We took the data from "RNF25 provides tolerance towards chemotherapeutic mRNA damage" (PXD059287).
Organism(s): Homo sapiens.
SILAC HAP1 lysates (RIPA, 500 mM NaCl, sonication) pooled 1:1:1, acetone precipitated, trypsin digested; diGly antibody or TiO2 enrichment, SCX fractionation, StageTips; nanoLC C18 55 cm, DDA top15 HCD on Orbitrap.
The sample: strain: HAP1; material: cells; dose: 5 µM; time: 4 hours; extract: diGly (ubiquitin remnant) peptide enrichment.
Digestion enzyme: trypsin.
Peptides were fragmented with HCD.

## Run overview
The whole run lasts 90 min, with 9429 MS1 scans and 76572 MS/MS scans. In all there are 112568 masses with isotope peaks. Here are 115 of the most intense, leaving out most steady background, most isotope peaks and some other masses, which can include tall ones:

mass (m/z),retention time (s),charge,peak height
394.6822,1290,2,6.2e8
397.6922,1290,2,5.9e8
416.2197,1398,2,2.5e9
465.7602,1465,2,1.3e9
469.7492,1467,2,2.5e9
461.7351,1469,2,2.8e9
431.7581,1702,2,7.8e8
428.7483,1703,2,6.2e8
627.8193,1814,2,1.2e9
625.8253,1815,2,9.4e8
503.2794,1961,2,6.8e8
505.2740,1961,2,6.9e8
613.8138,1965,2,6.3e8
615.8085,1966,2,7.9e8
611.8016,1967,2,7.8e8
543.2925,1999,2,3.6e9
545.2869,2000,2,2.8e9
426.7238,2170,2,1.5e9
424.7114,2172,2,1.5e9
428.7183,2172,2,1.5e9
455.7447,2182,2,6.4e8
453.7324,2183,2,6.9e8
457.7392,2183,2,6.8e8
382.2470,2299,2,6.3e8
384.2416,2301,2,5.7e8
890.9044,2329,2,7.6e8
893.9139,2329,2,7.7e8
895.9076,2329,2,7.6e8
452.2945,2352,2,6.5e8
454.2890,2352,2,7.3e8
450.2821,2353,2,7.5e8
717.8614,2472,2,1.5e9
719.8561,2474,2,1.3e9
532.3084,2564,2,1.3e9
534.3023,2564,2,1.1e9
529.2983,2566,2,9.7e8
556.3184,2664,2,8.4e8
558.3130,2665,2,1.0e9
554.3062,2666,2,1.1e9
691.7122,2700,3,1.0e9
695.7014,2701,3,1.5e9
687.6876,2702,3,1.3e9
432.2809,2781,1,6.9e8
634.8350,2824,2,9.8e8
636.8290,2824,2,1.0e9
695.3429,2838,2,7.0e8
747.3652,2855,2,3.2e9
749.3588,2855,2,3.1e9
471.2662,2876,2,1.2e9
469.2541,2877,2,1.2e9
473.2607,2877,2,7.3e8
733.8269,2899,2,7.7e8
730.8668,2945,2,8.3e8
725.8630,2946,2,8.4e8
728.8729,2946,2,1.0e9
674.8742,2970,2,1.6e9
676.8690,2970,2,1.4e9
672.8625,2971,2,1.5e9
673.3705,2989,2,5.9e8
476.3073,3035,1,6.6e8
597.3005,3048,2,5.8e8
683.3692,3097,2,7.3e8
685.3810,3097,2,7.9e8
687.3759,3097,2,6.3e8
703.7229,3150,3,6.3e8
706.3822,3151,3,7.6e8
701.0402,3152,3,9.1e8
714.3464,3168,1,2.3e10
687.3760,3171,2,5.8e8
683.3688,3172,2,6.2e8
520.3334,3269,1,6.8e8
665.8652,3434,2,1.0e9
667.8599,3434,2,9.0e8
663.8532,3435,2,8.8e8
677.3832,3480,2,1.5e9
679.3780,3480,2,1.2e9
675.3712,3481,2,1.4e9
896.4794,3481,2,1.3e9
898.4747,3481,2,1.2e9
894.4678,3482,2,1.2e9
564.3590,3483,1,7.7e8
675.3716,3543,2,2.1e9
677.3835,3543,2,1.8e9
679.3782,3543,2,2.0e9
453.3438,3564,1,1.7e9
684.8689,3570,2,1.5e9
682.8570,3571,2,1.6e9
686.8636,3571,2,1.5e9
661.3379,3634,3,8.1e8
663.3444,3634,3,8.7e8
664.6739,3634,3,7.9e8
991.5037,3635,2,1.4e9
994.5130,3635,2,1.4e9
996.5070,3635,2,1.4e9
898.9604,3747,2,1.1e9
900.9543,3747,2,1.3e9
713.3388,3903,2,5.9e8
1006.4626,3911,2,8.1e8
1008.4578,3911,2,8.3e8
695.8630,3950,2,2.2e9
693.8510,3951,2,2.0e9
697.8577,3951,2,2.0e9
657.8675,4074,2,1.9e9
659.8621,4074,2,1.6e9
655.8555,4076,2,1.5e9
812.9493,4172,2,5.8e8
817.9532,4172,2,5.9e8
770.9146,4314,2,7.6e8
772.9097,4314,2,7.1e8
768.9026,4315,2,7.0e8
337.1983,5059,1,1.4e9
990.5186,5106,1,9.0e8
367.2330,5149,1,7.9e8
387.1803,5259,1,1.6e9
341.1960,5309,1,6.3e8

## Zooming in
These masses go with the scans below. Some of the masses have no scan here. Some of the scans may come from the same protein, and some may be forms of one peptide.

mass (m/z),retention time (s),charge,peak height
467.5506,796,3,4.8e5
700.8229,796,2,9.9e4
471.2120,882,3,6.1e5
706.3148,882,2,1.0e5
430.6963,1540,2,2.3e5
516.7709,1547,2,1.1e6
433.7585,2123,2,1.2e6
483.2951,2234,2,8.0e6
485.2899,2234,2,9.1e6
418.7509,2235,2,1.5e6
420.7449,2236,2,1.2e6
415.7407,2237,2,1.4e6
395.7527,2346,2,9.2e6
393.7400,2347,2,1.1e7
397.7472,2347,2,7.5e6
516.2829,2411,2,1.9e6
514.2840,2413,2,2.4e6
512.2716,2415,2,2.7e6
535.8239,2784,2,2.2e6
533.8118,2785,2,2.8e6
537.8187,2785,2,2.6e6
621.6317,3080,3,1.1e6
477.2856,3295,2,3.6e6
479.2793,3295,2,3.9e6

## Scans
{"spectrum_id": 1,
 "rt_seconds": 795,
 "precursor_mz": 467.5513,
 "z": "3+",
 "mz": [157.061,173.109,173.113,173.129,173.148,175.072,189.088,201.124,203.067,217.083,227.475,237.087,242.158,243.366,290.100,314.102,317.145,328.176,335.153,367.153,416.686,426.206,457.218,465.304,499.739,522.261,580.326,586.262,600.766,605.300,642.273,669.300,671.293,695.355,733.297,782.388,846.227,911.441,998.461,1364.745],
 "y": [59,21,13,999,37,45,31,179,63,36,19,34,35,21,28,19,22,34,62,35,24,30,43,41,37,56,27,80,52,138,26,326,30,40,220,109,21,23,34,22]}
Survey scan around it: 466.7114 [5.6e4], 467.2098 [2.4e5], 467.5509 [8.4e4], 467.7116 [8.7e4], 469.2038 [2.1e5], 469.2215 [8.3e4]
Possible sequences:
1. SLSDSESDDSK(+8.01)SK(+8.01), probability 99%
Identified fragments: 173.13 [a2], 201.12 [b2], 782.39 [y7], 203.07 [int(SD)], 600.77 [y11++], 175.07 [int(SD-CO)], 465.30 [y4], 695.36 [y6], 499.74 [y9++], 217.08 [int(SE)], 242.16 [y2], 998.46 [y9], 189.09 [int(SE-CO)], 426.21 [int(DSK(+8.01)S)], 290.10 [int(SDS)], 580.33 [y5], 911.44 [y8]

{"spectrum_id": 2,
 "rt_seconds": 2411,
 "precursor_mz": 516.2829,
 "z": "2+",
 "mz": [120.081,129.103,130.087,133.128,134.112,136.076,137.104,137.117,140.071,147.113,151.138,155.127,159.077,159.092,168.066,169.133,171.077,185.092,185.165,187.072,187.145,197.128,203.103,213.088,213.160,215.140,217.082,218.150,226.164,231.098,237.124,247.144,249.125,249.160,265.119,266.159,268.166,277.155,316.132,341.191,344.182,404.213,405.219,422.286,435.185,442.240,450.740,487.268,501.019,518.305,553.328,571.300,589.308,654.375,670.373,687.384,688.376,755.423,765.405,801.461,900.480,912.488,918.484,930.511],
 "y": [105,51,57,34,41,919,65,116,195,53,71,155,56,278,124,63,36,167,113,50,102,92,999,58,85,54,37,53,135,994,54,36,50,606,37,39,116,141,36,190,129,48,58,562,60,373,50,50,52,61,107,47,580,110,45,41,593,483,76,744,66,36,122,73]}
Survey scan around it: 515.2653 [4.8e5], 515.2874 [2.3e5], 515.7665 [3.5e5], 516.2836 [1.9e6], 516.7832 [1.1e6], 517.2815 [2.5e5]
Possible sequences:
1. TEIVFTGEK(+8.01), probability 90%
Identified fragments: 203.10 [a2], 231.10 [b2], 801.46 [y7], 688.38 [y6], 589.31 [y5], 442.24 [y4], 341.19 [y3], 155.13 [y1], 344.18 [b3], 137.12 [y1-H2O], 185.17 [int(IV-CO)], 120.08 [Imm-F], 213.16 [int(IV)], 930.51 [y8], 435.19 [int(FTGE)], 213.09 [b2-H2O], 159.08 [int(TG)], 187.07 [int(GE)], 249.13 [int(FT)], 571.30 [y5-H2O], 670.37 [y6-H2O], 266.16 [y2-H2O], 912.49 [y8-H2O], 247.14 [int(VF)]

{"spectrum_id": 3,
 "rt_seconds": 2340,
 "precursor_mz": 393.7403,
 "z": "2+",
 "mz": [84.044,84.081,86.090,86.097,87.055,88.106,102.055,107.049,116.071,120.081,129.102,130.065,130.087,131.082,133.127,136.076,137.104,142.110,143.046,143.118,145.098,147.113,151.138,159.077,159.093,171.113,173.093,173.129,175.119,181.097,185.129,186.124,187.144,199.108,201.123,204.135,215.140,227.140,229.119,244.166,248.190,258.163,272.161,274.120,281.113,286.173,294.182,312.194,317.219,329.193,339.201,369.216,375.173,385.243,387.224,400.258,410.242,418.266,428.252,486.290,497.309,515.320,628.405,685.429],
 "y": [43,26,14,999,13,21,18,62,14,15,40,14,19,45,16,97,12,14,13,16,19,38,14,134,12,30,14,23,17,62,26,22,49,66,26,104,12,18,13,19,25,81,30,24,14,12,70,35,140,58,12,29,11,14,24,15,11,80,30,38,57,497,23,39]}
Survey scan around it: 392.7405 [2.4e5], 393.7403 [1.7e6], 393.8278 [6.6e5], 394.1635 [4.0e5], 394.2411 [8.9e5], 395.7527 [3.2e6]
Possible sequences:
1. TGIPTLGK, probability 99%
Identified fragments: 86.10 [Imm-L/I], 515.32 [y5], 317.22 [y3], 159.08 [b2], 204.14 [y2], 258.16 [y5++], 418.27 [y4], 294.18 [int(IPT-H2O)], 199.11 [int(PT)], 181.10 [int(PT-H2O)], 497.31 [y5-H2O], 187.14 [int(TL-CO)], 131.08 [a2], 129.10 [y1-H2O], 685.43 [y7], 147.11 [y1], 312.19 [int(IPT)], 171.11 [int(GI)], 272.16 [b3], 369.22 [b4], 201.12 [y4-NH3++], 84.08 [Imm-K-NH3], 628.41 [y6], 186.12 [y2-H2O], 244.17 [a3], 130.09 [y1-NH3], 143.12 [int(GI-CO)], 400.26 [y4-H2O], 215.14 [int(TL)]

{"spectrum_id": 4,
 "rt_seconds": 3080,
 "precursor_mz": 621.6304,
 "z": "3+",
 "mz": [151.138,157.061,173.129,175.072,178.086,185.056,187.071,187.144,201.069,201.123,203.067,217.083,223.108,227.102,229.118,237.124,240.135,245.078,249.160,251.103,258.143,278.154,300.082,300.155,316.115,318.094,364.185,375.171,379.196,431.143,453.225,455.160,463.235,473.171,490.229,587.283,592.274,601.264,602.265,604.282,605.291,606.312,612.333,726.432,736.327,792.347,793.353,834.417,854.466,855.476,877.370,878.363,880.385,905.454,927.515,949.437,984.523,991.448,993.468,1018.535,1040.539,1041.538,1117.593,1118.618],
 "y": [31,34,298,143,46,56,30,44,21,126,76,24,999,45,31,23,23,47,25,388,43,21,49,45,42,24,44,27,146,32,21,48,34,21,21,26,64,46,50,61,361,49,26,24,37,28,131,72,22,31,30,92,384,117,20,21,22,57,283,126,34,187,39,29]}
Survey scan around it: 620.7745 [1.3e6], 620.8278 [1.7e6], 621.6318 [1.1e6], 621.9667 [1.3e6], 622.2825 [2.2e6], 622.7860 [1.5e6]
Possible sequences:
1. DSDEADLVLAK(+114.04)EANMK, probability 98%
Identified fragments: 175.07 [a2], 1018.54 [y8], 905.45 [y7], 203.07 [b2], 834.42 [y6], 592.27 [y5], 185.06 [b2-H2O], 300.08 [b3-H2O], 463.24 [y4], 375.17 [y3-NH3], 318.09 [b3], 278.15 [y2]

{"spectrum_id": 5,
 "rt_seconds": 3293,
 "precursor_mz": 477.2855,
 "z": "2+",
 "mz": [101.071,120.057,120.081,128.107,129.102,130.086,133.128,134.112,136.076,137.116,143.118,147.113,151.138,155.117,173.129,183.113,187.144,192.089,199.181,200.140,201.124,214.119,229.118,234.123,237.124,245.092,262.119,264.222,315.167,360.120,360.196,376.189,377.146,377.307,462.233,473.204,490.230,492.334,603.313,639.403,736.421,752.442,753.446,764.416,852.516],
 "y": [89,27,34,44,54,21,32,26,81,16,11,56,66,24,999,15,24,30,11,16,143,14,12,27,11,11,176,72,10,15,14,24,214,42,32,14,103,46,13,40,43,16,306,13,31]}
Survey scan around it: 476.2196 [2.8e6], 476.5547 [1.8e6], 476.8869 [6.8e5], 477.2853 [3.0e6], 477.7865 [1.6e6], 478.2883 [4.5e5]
Possible sequences:
1. TVNFDIIK(+4.03), probability 99%
Identified fragments: 173.13 [a2], 753.45 [y6], 377.15 [int(NFD)], 262.12 [int(NF)], 201.12 [b2], 490.23 [int(NFDI)], 264.22 [y2], 151.14 [y1], 492.33 [y4], 736.42 [y6-NH3], 377.31 [y3], 639.40 [y5], 120.08 [Imm-F], 133.13 [y1-H2O], 462.23 [b4], 852.52 [y7], 234.12 [int(NF-CO)], 134.11 [y1-NH3], 376.19 [int(FDI)], 183.11 [b2-H2O], 214.12 [int(VN)], 229.12 [int(DI)], 315.17 [b3]

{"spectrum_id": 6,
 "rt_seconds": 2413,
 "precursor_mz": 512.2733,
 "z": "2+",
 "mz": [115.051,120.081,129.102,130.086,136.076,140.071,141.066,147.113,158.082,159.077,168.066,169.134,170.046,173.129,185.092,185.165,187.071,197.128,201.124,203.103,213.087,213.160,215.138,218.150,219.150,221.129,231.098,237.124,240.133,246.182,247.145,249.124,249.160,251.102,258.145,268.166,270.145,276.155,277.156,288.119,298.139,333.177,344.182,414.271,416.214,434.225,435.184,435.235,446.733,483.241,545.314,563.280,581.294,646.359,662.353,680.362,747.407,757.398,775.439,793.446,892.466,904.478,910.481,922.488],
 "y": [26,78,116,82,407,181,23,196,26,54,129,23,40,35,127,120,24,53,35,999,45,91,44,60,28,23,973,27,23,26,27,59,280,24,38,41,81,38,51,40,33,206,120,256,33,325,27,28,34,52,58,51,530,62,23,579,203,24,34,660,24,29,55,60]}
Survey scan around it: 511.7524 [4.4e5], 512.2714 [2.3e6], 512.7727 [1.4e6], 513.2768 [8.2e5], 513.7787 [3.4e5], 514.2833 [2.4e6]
Relative to scan 2, this peptide measures about 8.02 Da lighter. Recurring here: scan 2's b2 and b3. Moved by the same mass: that scan's y1 to 147.11, y3 to 333.18, y4 to 434.23, y5 to 581.29, y6 to 680.36.
Possible sequences:
1. TEIVFTGEK, probability 99%
Identified fragments: 203.10 [a2], 231.10 [b2], 793.45 [y7], 680.36 [y6], 581.29 [y5], 434.23 [y4], 333.18 [y3], 147.11 [y1], 185.17 [int(IV-CO)], 344.18 [b3], 129.10 [y1-H2O], 213.16 [int(IV)], 130.09 [y1-NH3], 120.08 [Imm-F], 922.49 [y8], 249.12 [int(FT)], 159.08 [int(TG)], 563.28 [y5-H2O], 213.09 [b2-H2O], 288.12 [int(TGE)], 258.15 [y2-H2O], 276.16 [y2], 775.44 [y7-H2O], 416.21 [y4-H2O], 904.48 [y8-H2O], 219.15 [int(VF-CO)], 247.15 [int(VF)], 187.07 [int(GE)], 662.35 [y6-H2O], 141.07 [int(TG-H2O)], 221.13 [int(FT-CO)]
Probably mixed in: LYTTMPVAK (2+), giving 218.15 [y2], 277.16 [b2], 414.27 [y4], 545.31 [y5], 646.36 [y6], 747.41 [y7]

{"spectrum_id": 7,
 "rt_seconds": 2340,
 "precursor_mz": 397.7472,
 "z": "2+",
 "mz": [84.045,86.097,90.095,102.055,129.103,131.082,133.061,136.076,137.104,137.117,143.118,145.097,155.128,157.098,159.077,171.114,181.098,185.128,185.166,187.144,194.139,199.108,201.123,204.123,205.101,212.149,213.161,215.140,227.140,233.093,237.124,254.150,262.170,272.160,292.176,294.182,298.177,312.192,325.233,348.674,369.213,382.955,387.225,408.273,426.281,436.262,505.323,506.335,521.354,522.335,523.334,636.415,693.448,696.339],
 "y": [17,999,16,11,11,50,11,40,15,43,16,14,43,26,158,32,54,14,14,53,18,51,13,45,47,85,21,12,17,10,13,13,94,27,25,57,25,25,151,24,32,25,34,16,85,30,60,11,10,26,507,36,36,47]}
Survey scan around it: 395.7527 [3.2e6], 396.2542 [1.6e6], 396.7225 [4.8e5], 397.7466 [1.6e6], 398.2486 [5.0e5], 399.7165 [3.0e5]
Relative to scan 3, this peptide measures about 8.01 Da heavier. The peaks in common include that scan's b2, b3 and b4. Moved by the same mass: that scan's y1 to 155.13, y2 to 212.15, y3 to 325.23, y4 to 426.28, y5 to 523.33.
Possible sequences:
1. TGIPTLGK(+8.01), probability 99%
Identified fragments: 86.10 [Imm-L/I], 523.33 [y5], 159.08 [b2], 325.23 [y3], 262.17 [y5++], 212.15 [y2], 426.28 [y4], 505.32 [y5-H2O], 294.18 [int(IPT-H2O)], 181.10 [int(PT-H2O)], 187.14 [int(TL-CO)], 199.11 [int(PT)], 131.08 [a2], 137.12 [y1-H2O], 155.13 [y1], 636.42 [y6], 171.11 [int(GI)], 369.21 [b4], 272.16 [b3], 312.19 [int(IPT)], 194.14 [y2-H2O], 408.27 [y4-H2O], 143.12 [int(GI-CO)], 254.15 [b3-H2O], 215.14 [int(TL)]

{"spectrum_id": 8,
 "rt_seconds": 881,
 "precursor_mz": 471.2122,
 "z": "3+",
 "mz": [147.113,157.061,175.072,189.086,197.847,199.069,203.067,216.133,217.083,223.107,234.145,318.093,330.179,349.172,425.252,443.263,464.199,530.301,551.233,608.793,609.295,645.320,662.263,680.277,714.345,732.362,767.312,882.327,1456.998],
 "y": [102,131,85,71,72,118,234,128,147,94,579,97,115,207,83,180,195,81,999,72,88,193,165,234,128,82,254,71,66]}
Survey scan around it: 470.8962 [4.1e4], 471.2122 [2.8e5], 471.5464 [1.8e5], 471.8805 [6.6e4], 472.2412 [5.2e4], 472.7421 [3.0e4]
Possible sequences:
1. K(+114.04)SLSDSESDDSK, probability 99%
Identified fragments: 551.23 [y5], 234.15 [y2], 767.31 [y7], 680.28 [y6], 203.07 [int(SD)], 349.17 [y3], 464.20 [y4], 645.32 [b5], 443.26 [b3], 662.26 [y6-H2O], 217.08 [int(SE)], 216.13 [y2-H2O], 714.35 [b6-H2O], 330.18 [b2], 147.11 [y1], 318.09 [int(SDD)], 175.07 [int(SD-CO)], 425.25 [b3-H2O], 732.36 [b6], 530.30 [b4], 189.09 [int(SE-CO)], 882.33 [y8]

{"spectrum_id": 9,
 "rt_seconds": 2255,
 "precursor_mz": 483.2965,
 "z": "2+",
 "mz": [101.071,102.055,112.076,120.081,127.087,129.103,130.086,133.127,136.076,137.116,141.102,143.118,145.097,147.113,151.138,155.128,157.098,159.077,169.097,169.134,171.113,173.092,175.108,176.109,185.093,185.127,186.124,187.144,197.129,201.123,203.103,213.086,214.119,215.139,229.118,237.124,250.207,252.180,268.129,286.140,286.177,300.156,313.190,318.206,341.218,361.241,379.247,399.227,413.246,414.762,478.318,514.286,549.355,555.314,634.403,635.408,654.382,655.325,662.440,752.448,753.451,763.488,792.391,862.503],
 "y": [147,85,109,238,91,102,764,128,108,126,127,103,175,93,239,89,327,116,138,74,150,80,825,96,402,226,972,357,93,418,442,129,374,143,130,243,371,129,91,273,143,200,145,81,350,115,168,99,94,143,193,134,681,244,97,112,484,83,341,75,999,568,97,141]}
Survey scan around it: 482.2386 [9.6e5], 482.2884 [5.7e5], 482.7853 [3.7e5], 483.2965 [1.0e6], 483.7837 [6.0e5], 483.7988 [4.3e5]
Possible sequences:
1. TTTIAVEVK(+4.03), probability 99%
Identified fragments: 175.11 [a2], 549.36 [y5], 763.49 [y7], 203.10 [b2], 185.09 [b2-H2O], 250.21 [y2], 662.44 [y6], 286.14 [b3-H2O], 151.14 [y1], 300.16 [int(AVE)], 478.32 [y4], 379.25 [y3], 286.18 [int(TIA)], 133.13 [y1-H2O], 361.24 [y3-H2O], 399.23 [b4-H2O], 176.11 [a2 iso1], 102.06 [Imm-E]

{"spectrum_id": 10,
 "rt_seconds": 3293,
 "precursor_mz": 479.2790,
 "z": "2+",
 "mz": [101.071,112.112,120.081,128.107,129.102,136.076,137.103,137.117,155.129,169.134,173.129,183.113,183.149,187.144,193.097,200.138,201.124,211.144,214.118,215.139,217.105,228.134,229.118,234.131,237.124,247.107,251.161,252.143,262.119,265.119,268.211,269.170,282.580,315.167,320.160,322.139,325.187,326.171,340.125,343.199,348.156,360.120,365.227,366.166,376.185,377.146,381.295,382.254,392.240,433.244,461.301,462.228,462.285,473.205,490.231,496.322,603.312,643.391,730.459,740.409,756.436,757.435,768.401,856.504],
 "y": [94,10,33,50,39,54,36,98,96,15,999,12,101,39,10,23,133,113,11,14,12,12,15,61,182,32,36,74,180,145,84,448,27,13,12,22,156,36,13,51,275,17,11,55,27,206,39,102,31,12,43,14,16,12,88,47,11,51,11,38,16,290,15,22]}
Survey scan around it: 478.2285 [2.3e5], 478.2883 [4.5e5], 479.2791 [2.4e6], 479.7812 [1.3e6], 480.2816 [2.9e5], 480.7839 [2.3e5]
Against scan 5, the neutral mass is about 3.99 Da heavier. The peaks in common include scan 5's b2 and b3. Moved by the same mass: scan 5's y1 to 155.13, y2 to 268.21, y3 to 381.30, y4 to 496.32, y5 to 643.39.
Possible sequences:
1. TVNFDIIK(+8.01), probability 99%
Identified fragments: 173.13 [a2], 757.44 [y6], 377.15 [int(NFD)], 201.12 [b2], 137.12 [y1-H2O], 155.13 [y1], 490.23 [int(NFDI)], 268.21 [y2], 643.39 [y5], 496.32 [y4], 381.30 [y3], 740.41 [y6-NH3], 120.08 [Imm-F], 376.19 [int(FDI)], 856.50 [y7], 315.17 [b3], 183.11 [b2-H2O]

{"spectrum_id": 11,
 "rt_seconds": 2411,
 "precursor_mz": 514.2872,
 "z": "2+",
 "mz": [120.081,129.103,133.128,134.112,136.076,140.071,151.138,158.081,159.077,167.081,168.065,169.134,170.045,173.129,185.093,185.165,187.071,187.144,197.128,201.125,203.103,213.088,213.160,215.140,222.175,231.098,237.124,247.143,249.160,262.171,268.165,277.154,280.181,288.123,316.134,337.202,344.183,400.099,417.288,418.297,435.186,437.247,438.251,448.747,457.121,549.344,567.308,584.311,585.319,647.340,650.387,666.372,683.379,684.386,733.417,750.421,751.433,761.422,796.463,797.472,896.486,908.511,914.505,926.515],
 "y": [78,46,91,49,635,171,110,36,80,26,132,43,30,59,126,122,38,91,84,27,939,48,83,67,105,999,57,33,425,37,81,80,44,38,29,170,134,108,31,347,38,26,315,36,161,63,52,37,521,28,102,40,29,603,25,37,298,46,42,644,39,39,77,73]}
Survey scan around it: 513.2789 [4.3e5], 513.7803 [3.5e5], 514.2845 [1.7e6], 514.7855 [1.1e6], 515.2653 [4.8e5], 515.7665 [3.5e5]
Against scan 6, the neutral mass is about 4.03 Da heavier. Shared peaks include that scan's b2 and b3. Moved by the same mass: that scan's y1 to 151.14, y2 to 280.18, y3 to 337.20, y4 to 438.25, y5 to 585.32.
Possible sequences:
1. TEIVFTGEK(+4.03), probability 99%
Identified fragments: 231.10 [b2], 203.10 [a2], 797.47 [y7], 684.39 [y6], 585.32 [y5], 438.25 [y4], 337.20 [y3], 344.18 [b3], 185.17 [int(IV-CO)], 151.14 [y1], 133.13 [y1-H2O], 213.16 [int(IV)], 159.08 [int(TG)], 120.08 [Imm-F], 926.52 [y8], 567.31 [y5-H2O], 134.11 [y1-NH3], 213.09 [b2-H2O], 280.18 [y2], 666.37 [y6-H2O], 908.51 [y8-H2O], 187.07 [int(GE)], 435.19 [int(FTGE)], 262.17 [y2-H2O], 247.14 [int(VF)]

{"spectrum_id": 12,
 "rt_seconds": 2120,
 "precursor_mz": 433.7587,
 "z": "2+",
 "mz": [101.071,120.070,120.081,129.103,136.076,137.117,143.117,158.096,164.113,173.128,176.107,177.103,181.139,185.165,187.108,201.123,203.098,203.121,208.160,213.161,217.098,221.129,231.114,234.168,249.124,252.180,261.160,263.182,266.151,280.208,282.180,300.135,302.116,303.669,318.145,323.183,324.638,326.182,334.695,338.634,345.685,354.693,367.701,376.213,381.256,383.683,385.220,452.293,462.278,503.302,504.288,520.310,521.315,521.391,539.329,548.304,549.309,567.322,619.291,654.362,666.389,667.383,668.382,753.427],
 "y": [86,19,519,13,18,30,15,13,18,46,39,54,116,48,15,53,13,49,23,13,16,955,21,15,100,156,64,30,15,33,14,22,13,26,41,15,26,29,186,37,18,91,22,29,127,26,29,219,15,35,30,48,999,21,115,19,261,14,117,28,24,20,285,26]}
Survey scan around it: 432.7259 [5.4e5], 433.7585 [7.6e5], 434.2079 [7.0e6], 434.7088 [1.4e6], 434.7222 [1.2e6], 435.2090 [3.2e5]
Possible sequences:
1. LSVTVDPK(+8.01), probability 65%
2. something unlisted, probability 35%
Identified fragments: 549.31 [y5-H2O], 252.18 [y2], 201.12 [b2], 173.13 [a2], 137.12 [y1-H2O], 753.43 [y7], 666.39 [y6], 234.17 [y2-H2O], 567.32 [y5], 282.18 [b3-H2O]

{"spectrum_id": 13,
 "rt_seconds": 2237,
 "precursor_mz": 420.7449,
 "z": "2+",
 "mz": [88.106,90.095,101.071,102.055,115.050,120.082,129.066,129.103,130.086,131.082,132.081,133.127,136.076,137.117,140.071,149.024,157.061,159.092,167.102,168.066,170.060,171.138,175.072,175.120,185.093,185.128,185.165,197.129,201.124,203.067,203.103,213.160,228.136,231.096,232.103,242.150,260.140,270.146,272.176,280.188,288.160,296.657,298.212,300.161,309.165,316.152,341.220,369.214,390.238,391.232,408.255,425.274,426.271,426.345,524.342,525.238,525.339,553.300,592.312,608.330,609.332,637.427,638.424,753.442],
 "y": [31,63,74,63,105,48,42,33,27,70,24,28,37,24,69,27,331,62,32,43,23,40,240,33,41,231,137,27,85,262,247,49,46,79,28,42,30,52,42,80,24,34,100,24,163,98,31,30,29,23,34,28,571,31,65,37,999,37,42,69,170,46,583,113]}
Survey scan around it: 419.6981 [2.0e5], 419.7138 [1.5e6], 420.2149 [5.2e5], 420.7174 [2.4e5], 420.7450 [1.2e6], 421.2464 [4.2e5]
Possible sequences:
1. SDIVQLR(+10.01), probability 99%
Identified fragments: 525.34 [y4], 638.42 [y5], 426.27 [y3], 203.07 [b2], 175.07 [a2], 185.13 [y1], 185.17 [int(IV-CO)], 298.21 [y2], 316.15 [b3], 101.07 [Imm-Q], 213.16 [int(IV)], 228.14 [int(VQ)], 242.15 [int(QL)], 341.22 [int(IVQ)]

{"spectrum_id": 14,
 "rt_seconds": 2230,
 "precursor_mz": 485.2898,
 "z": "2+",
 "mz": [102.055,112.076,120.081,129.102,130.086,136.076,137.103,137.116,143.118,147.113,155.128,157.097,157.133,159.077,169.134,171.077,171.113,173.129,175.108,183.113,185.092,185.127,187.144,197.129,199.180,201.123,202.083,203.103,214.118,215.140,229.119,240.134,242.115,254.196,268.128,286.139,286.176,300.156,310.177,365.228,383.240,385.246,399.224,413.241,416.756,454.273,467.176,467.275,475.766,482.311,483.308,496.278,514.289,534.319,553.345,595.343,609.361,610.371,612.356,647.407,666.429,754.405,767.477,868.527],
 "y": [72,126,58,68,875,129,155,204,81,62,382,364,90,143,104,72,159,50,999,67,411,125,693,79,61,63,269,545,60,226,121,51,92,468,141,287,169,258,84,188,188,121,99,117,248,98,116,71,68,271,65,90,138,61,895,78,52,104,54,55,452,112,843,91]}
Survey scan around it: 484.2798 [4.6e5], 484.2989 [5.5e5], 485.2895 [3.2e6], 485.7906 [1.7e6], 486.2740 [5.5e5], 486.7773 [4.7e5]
Relative to scan 9, this peptide measures about 3.99 Da heavier. Recurring here: scan 9's b2. Shifted by that mass: that scan's y1 to 155.13, y2 to 254.20, y3 to 383.24, y4 to 482.31, y5 to 553.35.
Possible sequences:
1. TTTIAVEVK(+8.01), probability 99%
Identified fragments: 175.11 [a2], 553.35 [y5], 767.48 [y7], 187.14 [int(TI-CO)], 203.10 [b2], 254.20 [y2], 666.43 [y6], 185.09 [b2-H2O], 155.13 [y1], 286.14 [b3-H2O], 482.31 [y4], 300.16 [int(AVE)], 215.14 [int(TI)], 137.12 [y1-H2O], 365.23 [y3-H2O], 383.24 [y3], 286.18 [int(TIA)], 171.11 [int(AV)], 185.13 [int(IA)], 385.25 [int(TIAV)], 229.12 [int(VE)], 413.24 [int(IAVE)], 399.22 [b4-H2O], 868.53 [y8], 157.13 [int(IA-CO)], 143.12 [int(AV-CO)], 197.13 [int(TI-H2O)], 102.06 [Imm-E], 201.12 [int(VE-CO)]

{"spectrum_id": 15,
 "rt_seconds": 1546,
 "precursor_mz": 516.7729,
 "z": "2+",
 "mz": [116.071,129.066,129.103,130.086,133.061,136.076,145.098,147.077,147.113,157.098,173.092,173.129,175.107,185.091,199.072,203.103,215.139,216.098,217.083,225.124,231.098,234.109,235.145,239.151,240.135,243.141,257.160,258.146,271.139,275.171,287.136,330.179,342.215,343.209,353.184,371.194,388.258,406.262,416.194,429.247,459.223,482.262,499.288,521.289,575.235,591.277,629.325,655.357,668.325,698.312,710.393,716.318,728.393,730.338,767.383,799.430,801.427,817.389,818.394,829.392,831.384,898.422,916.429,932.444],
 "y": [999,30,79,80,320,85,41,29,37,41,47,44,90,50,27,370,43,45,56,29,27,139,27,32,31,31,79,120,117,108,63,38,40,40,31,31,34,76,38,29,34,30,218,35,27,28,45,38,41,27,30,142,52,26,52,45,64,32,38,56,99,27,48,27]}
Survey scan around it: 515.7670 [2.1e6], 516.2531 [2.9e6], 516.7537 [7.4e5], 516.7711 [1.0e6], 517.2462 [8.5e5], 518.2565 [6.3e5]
Possible sequences:
1. SK(+114.04)ELGVATN, probability 99%
Identified fragments: 133.06 [y1], 234.11 [y2], 287.14 [y3-H2O], 217.08 [y2-NH3], 728.39 [b6], 216.10 [y2-H2O], 799.43 [b7], 629.33 [b5], 330.18 [b2], 459.22 [b3], 710.39 [b6-H2O]

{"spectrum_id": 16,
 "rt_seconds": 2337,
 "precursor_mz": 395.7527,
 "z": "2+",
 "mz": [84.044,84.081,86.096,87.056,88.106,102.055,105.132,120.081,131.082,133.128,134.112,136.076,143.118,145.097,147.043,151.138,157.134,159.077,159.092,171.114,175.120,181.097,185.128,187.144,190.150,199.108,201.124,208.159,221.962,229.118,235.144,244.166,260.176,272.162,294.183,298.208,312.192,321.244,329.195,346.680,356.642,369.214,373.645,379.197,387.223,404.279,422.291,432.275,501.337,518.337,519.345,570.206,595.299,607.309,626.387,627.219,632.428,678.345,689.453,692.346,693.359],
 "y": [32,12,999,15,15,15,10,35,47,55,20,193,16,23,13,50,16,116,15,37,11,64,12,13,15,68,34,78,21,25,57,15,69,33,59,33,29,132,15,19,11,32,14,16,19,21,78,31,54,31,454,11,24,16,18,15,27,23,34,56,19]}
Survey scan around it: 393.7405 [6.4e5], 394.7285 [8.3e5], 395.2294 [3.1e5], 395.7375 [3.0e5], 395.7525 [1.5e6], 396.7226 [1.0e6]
Relative to scan 3, this peptide measures about 4.02 Da heavier. Recurring here: scan 3's b2, b3 and b4. Shifted by that mass: scan 3's y1 to 151.14, y2 to 208.16, y3 to 321.24, y4 to 422.29, y5 to 519.35.
Possible sequences:
1. TGIPTLGK(+4.03), probability 99%
Identified fragments: 86.10 [Imm-L/I], 519.35 [y5], 321.24 [y3], 159.08 [b2], 422.29 [y4], 208.16 [y2], 260.18 [y5++], 199.11 [int(PT)], 181.10 [int(PT-H2O)], 294.18 [int(IPT-H2O)], 133.13 [y1-H2O], 501.34 [y5-H2O], 151.14 [y1], 131.08 [a2], 171.11 [int(GI)], 689.45 [y7], 272.16 [b3], 369.21 [b4], 312.19 [int(IPT)], 632.43 [y6], 404.28 [y4-H2O], 134.11 [y1-NH3], 143.12 [int(GI-CO)], 190.15 [y2-H2O], 244.17 [a3]

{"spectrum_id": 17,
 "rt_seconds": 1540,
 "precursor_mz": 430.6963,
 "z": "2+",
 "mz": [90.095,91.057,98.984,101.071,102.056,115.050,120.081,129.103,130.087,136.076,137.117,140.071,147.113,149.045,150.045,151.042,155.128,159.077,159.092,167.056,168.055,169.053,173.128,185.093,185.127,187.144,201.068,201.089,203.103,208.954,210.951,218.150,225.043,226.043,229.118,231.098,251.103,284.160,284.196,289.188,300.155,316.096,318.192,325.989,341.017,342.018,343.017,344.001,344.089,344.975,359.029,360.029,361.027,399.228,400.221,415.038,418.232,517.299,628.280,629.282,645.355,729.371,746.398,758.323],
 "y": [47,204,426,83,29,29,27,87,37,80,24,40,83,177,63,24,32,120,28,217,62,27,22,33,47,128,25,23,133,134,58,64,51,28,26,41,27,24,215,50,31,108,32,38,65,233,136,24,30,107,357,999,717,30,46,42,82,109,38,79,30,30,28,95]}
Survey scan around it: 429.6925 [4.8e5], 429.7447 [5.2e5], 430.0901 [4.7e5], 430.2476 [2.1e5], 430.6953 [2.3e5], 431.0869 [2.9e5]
Possible sequences:
1. DC[+125.0477]VEAAK, probability 90%
Identified fragments: 517.30 [y5], 316.10 [a2], 129.10 [y1-H2O], 147.11 [y1], 418.23 [y4], 218.15 [y2], 289.19 [y3], 400.22 [y4-H2O], 130.09 [y1-NH3], 344.09 [b2], 102.06 [Imm-E]

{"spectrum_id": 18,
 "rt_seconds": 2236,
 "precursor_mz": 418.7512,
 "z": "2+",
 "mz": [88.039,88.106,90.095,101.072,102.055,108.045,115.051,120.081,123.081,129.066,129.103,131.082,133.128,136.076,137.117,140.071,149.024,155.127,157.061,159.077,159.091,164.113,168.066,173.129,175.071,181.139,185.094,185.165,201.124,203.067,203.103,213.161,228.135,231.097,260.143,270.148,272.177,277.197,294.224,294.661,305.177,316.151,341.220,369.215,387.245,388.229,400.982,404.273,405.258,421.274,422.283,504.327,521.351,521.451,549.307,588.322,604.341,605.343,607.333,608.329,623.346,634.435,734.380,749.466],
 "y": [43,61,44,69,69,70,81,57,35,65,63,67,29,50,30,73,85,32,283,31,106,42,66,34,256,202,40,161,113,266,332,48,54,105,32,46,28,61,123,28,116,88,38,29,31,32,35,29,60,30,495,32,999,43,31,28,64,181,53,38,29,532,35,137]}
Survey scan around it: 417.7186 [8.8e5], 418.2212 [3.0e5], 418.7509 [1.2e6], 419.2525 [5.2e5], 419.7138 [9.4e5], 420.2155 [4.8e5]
Compared with scan 13, the neutral mass is about 3.99 Da lighter. Recurring here: that scan's b2 and b3. Moved by the same mass: scan 13's y1 to 181.14, y2 to 294.22, y3 to 422.28, y4 to 521.35, y5 to 634.44.
Possible sequences:
1. SDIVQLR(+6.02), probability 99%
Identified fragments: 521.35 [y4], 634.44 [y5], 422.28 [y3], 203.07 [b2], 175.07 [a2], 181.14 [y1], 185.17 [int(IV-CO)], 749.47 [y6], 294.22 [y2], 316.15 [b3], 101.07 [Imm-Q], 277.20 [y2-NH3], 405.26 [y3-NH3], 228.14 [int(VQ)], 213.16 [int(IV)], 88.04 [Imm-D], 164.11 [y1-NH3], 341.22 [int(IVQ)], 504.33 [y4-NH3], 404.27 [y3-H2O]

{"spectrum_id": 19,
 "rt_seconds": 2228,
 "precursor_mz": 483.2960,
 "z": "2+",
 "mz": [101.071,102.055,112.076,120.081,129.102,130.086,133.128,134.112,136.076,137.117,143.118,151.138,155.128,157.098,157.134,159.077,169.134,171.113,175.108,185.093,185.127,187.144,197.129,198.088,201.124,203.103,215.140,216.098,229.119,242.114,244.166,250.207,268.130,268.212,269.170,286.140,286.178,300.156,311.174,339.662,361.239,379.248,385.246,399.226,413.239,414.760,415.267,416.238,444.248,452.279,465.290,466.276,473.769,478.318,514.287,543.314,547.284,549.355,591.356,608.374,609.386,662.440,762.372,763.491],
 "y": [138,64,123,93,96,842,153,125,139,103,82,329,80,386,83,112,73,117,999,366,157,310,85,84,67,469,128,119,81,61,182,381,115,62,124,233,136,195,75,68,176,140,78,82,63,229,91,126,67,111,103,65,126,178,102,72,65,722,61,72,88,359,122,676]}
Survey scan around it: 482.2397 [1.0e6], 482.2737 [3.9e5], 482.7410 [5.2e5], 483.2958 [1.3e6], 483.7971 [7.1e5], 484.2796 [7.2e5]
The same precursor as scan 9 and at about the same time. The peaks in common include that scan's b2, y1, y2, y3, y4, y5, y6 and y7.
Possible sequences:
1. TTTIAVEVK(+4.03), probability 99%
Identified fragments: 175.11 [a2], 549.36 [y5], 763.49 [y7], 203.10 [b2], 250.21 [y2], 185.09 [b2-H2O], 662.44 [y6], 151.14 [y1], 187.14 [int(TI-CO)], 286.14 [b3-H2O], 300.16 [int(AVE)], 478.32 [y4], 361.24 [y3-H2O], 185.13 [int(IA)], 133.13 [y1-H2O], 379.25 [y3], 286.18 [int(TIA)], 215.14 [int(TI)], 134.11 [y1-NH3], 171.11 [int(AV)], 197.13 [int(TI-H2O)], 157.13 [int(IA-CO)], 399.23 [b4-H2O], 143.12 [int(AV-CO)], 229.12 [int(VE)], 385.25 [int(TIAV)], 201.12 [int(VE-CO)], 102.06 [Imm-E], 413.24 [int(IAVE)]

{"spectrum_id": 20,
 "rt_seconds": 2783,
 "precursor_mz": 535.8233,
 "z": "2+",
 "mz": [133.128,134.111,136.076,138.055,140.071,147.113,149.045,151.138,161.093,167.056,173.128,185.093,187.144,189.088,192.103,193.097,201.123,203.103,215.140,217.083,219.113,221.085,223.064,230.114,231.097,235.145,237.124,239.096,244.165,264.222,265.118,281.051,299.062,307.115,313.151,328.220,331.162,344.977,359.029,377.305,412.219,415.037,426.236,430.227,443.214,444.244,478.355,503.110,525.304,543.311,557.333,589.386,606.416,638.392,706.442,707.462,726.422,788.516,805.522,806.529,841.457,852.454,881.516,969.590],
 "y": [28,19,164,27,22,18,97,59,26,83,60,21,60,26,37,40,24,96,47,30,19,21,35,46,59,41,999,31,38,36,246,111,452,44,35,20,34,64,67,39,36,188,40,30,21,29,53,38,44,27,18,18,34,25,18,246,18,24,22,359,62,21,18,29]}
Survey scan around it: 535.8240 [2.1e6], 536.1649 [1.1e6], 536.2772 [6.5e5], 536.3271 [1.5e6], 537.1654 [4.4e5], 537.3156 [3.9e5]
Possible sequences:
1. TYVTQTLLK(+4.03), probability 99%
Identified fragments: 237.12 [a2], 806.53 [y7], 265.12 [b2], 707.46 [y6], 136.08 [Imm-Y], 173.13 [int(VT-CO)], 187.14 [int(TL-CO)], 151.14 [y1], 478.36 [y4], 215.14 [int(TL)], 230.11 [int(TQ)], 377.31 [y3], 264.22 [y2], 313.15 [int(TQT-H2O)], 331.16 [int(TQT)], 606.42 [y5], 430.23 [int(VTQT)], 969.59 [y8], 444.24 [int(TQTL)], 133.13 [y1-H2O], 201.12 [int(VT)], 788.52 [y7-H2O], 134.11 [y1-NH3], 589.39 [y5-NH3]

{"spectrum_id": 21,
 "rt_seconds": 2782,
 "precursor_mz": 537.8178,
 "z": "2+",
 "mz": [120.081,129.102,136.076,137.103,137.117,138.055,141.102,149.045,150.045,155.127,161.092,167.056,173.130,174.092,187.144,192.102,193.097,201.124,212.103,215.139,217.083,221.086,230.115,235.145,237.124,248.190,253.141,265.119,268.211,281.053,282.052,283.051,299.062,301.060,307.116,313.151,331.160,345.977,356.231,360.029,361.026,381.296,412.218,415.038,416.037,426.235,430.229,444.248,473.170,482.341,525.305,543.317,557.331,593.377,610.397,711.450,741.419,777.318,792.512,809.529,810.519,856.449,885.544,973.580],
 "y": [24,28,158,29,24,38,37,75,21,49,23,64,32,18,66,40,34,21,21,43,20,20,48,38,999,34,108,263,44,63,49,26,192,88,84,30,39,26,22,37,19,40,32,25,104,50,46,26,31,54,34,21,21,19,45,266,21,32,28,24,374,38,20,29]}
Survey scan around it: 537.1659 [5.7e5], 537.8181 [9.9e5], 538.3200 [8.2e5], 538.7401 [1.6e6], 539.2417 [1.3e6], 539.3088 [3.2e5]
Compared with scan 20, this peptide measures about 3.99 Da heavier. Recurring here: that scan's b2. Shifted by that mass: scan 20's y1 to 155.13, y2 to 268.21, y3 to 381.30, y4 to 482.34, y5 to 610.40.
Possible sequences:
1. TYVTQTLLK(+8.01), probability 99%
Identified fragments: 237.12 [a2], 810.52 [y7], 711.45 [y6], 265.12 [b2], 136.08 [Imm-Y], 187.14 [int(TL-CO)], 482.34 [y4], 155.13 [y1], 230.12 [int(TQ)], 430.23 [int(VTQT)], 610.40 [y5], 268.21 [y2], 215.14 [int(TL)], 381.30 [y3], 331.16 [int(TQT)], 173.13 [int(VT-CO)], 313.15 [int(TQT-H2O)], 973.58 [y8], 792.51 [y7-H2O], 444.25 [int(TQTL)], 137.12 [y1-H2O], 356.23 [y6++], 201.12 [int(VT)], 212.10 [int(TQ-H2O)], 593.38 [y5-NH3]

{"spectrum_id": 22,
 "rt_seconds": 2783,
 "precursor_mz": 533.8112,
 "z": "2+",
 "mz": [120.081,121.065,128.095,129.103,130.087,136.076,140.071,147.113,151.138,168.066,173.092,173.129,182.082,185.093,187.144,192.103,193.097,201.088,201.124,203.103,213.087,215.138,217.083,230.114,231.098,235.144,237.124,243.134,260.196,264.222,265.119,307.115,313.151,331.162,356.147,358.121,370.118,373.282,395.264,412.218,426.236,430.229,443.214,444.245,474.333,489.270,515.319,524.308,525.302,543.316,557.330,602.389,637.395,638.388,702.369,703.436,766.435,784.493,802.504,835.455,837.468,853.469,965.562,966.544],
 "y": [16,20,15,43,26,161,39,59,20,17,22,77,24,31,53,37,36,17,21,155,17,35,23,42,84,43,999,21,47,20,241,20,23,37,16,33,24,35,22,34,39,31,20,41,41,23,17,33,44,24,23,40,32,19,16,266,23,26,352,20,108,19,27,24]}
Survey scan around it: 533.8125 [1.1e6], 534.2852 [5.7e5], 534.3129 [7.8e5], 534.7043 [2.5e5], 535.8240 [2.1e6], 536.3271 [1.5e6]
Relative to scan 20, this peptide measures about 4.02 Da lighter. Recurring here: scan 20's b2. Moved by the same mass: that scan's y1 to 147.11, y2 to 260.20, y3 to 373.28, y4 to 474.33, y5 to 602.39.
Possible sequences:
1. TYVTQTLLK, probability 99%
Identified fragments: 237.12 [a2], 802.50 [y7], 703.44 [y6], 265.12 [b2], 136.08 [Imm-Y], 173.13 [int(VT-CO)], 147.11 [y1], 187.14 [int(TL-CO)], 260.20 [y2], 525.30 [p-NH3++], 129.10 [y1-H2O], 230.11 [int(TQ)], 474.33 [y4], 444.25 [int(TQTL)], 602.39 [y5], 331.16 [int(TQT)], 215.14 [int(TL)], 373.28 [y3], 430.23 [int(VTQT)], 965.56 [y8], 130.09 [y1-NH3], 784.49 [y7-H2O], 313.15 [int(TQT-H2O)], 201.12 [int(VT)]

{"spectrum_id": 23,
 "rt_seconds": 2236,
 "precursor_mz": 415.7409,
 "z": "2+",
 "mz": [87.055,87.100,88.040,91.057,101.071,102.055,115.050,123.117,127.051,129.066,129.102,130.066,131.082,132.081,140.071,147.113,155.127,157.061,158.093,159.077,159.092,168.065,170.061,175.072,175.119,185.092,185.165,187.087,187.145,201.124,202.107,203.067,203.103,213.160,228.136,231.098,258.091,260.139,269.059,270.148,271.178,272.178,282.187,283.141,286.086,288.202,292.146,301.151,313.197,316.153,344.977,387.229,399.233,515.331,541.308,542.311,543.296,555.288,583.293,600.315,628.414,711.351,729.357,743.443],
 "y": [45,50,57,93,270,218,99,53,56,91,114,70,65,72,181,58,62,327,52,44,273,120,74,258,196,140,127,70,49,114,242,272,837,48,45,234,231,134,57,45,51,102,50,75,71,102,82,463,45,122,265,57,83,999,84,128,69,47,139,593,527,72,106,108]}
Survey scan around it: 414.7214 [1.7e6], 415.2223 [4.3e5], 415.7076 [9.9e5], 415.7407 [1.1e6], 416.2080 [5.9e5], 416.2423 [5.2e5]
Relative to scan 18, the neutral mass is about 6.02 Da lighter. Recurring here: scan 18's b2 and b3. Moved by the same mass: scan 18's y1 to 175.12, y2 to 288.20, y4 to 515.33, y5 to 628.41, y6 to 743.44.
Possible sequences:
1. SDIVQLR, probability 95%
Identified fragments: 515.33 [y4], 628.41 [y5], 203.07 [b2], 101.07 [Imm-Q], 175.07 [a2], 175.12 [y1], 316.15 [b3], 743.44 [y6], 288.20 [y2], 399.23 [y3-NH3], 88.04 [Imm-D], 158.09 [y1-NH3], 271.18 [y2-NH3]

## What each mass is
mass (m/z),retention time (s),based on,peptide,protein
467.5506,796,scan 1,SLSDSESDDSK(+8.01)SK(+8.01),CBX3
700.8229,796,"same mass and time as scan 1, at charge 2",SLSDSESDDSK(+8.01)SK(+8.01),CBX3
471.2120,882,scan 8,K(+114.04)SLSDSESDDSK,CBX3
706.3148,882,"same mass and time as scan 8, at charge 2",K(+114.04)SLSDSESDDSK,CBX3
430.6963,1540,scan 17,DC[+125.0477]VEAAK,HDLBP
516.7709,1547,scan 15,SK(+114.04)ELGVATN,MTHFD2
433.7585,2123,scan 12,LSVTVDPK(+8.01) (uncertain),"HDLBP, if the peptide is right"
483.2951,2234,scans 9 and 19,TTTIAVEVK(+4.03),HDLBP
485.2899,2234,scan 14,TTTIAVEVK(+8.01),HDLBP
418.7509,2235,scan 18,SDIVQLR(+6.02),HDLBP
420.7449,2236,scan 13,SDIVQLR(+10.01),HDLBP
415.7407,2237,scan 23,SDIVQLR,HDLBP
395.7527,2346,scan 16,TGIPTLGK(+4.03),MTHFD2
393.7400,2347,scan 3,TGIPTLGK,MTHFD2
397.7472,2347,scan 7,TGIPTLGK(+8.01),MTHFD2
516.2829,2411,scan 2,TEIVFTGEK(+8.01),HDLBP
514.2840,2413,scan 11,TEIVFTGEK(+4.03),HDLBP
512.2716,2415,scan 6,TEIVFTGEK,HDLBP
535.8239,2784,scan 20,TYVTQTLLK(+4.03),ORC5
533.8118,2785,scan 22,TYVTQTLLK,ORC5
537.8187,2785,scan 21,TYVTQTLLK(+8.01),ORC5
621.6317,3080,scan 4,DSDEADLVLAK(+114.04)EANMK,CBX3
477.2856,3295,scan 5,TVNFDIIK(+4.03),ORC5
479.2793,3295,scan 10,TVNFDIIK(+8.01),ORC5

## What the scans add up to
- Scans 1, 4 and 8: 3 peptides of Chromobox protein homolog 3 (CBX3, Q13185). These scans cover residues 92-105 and 144-159 of its 183 residues.
- Scans 2, 6, 9, 11, 13, 14, 17, 18, 19 and 23: 4 peptides of Vigilin (HDLBP, Q00341). These scans cover residues 266-274, 295-303, 551-557 and 854-860 of its 1268 residues. Scan 12 may belong here too.
- Scans 3, 7, 15 and 16: 2 peptides of Bifunctional methylenetetrahydrofolate dehydrogenase/cyclohydrolase, mitochondrial (MTHFD2, P13995). These scans cover residues 187-194 and 342-350 of its 350 residues.
- Scans 5, 10, 20, 21 and 22: 2 peptides of Origin recognition complex subunit 5 (ORC5, O43913). These scans cover residues 44-52 and 422-429 of its 435 residues.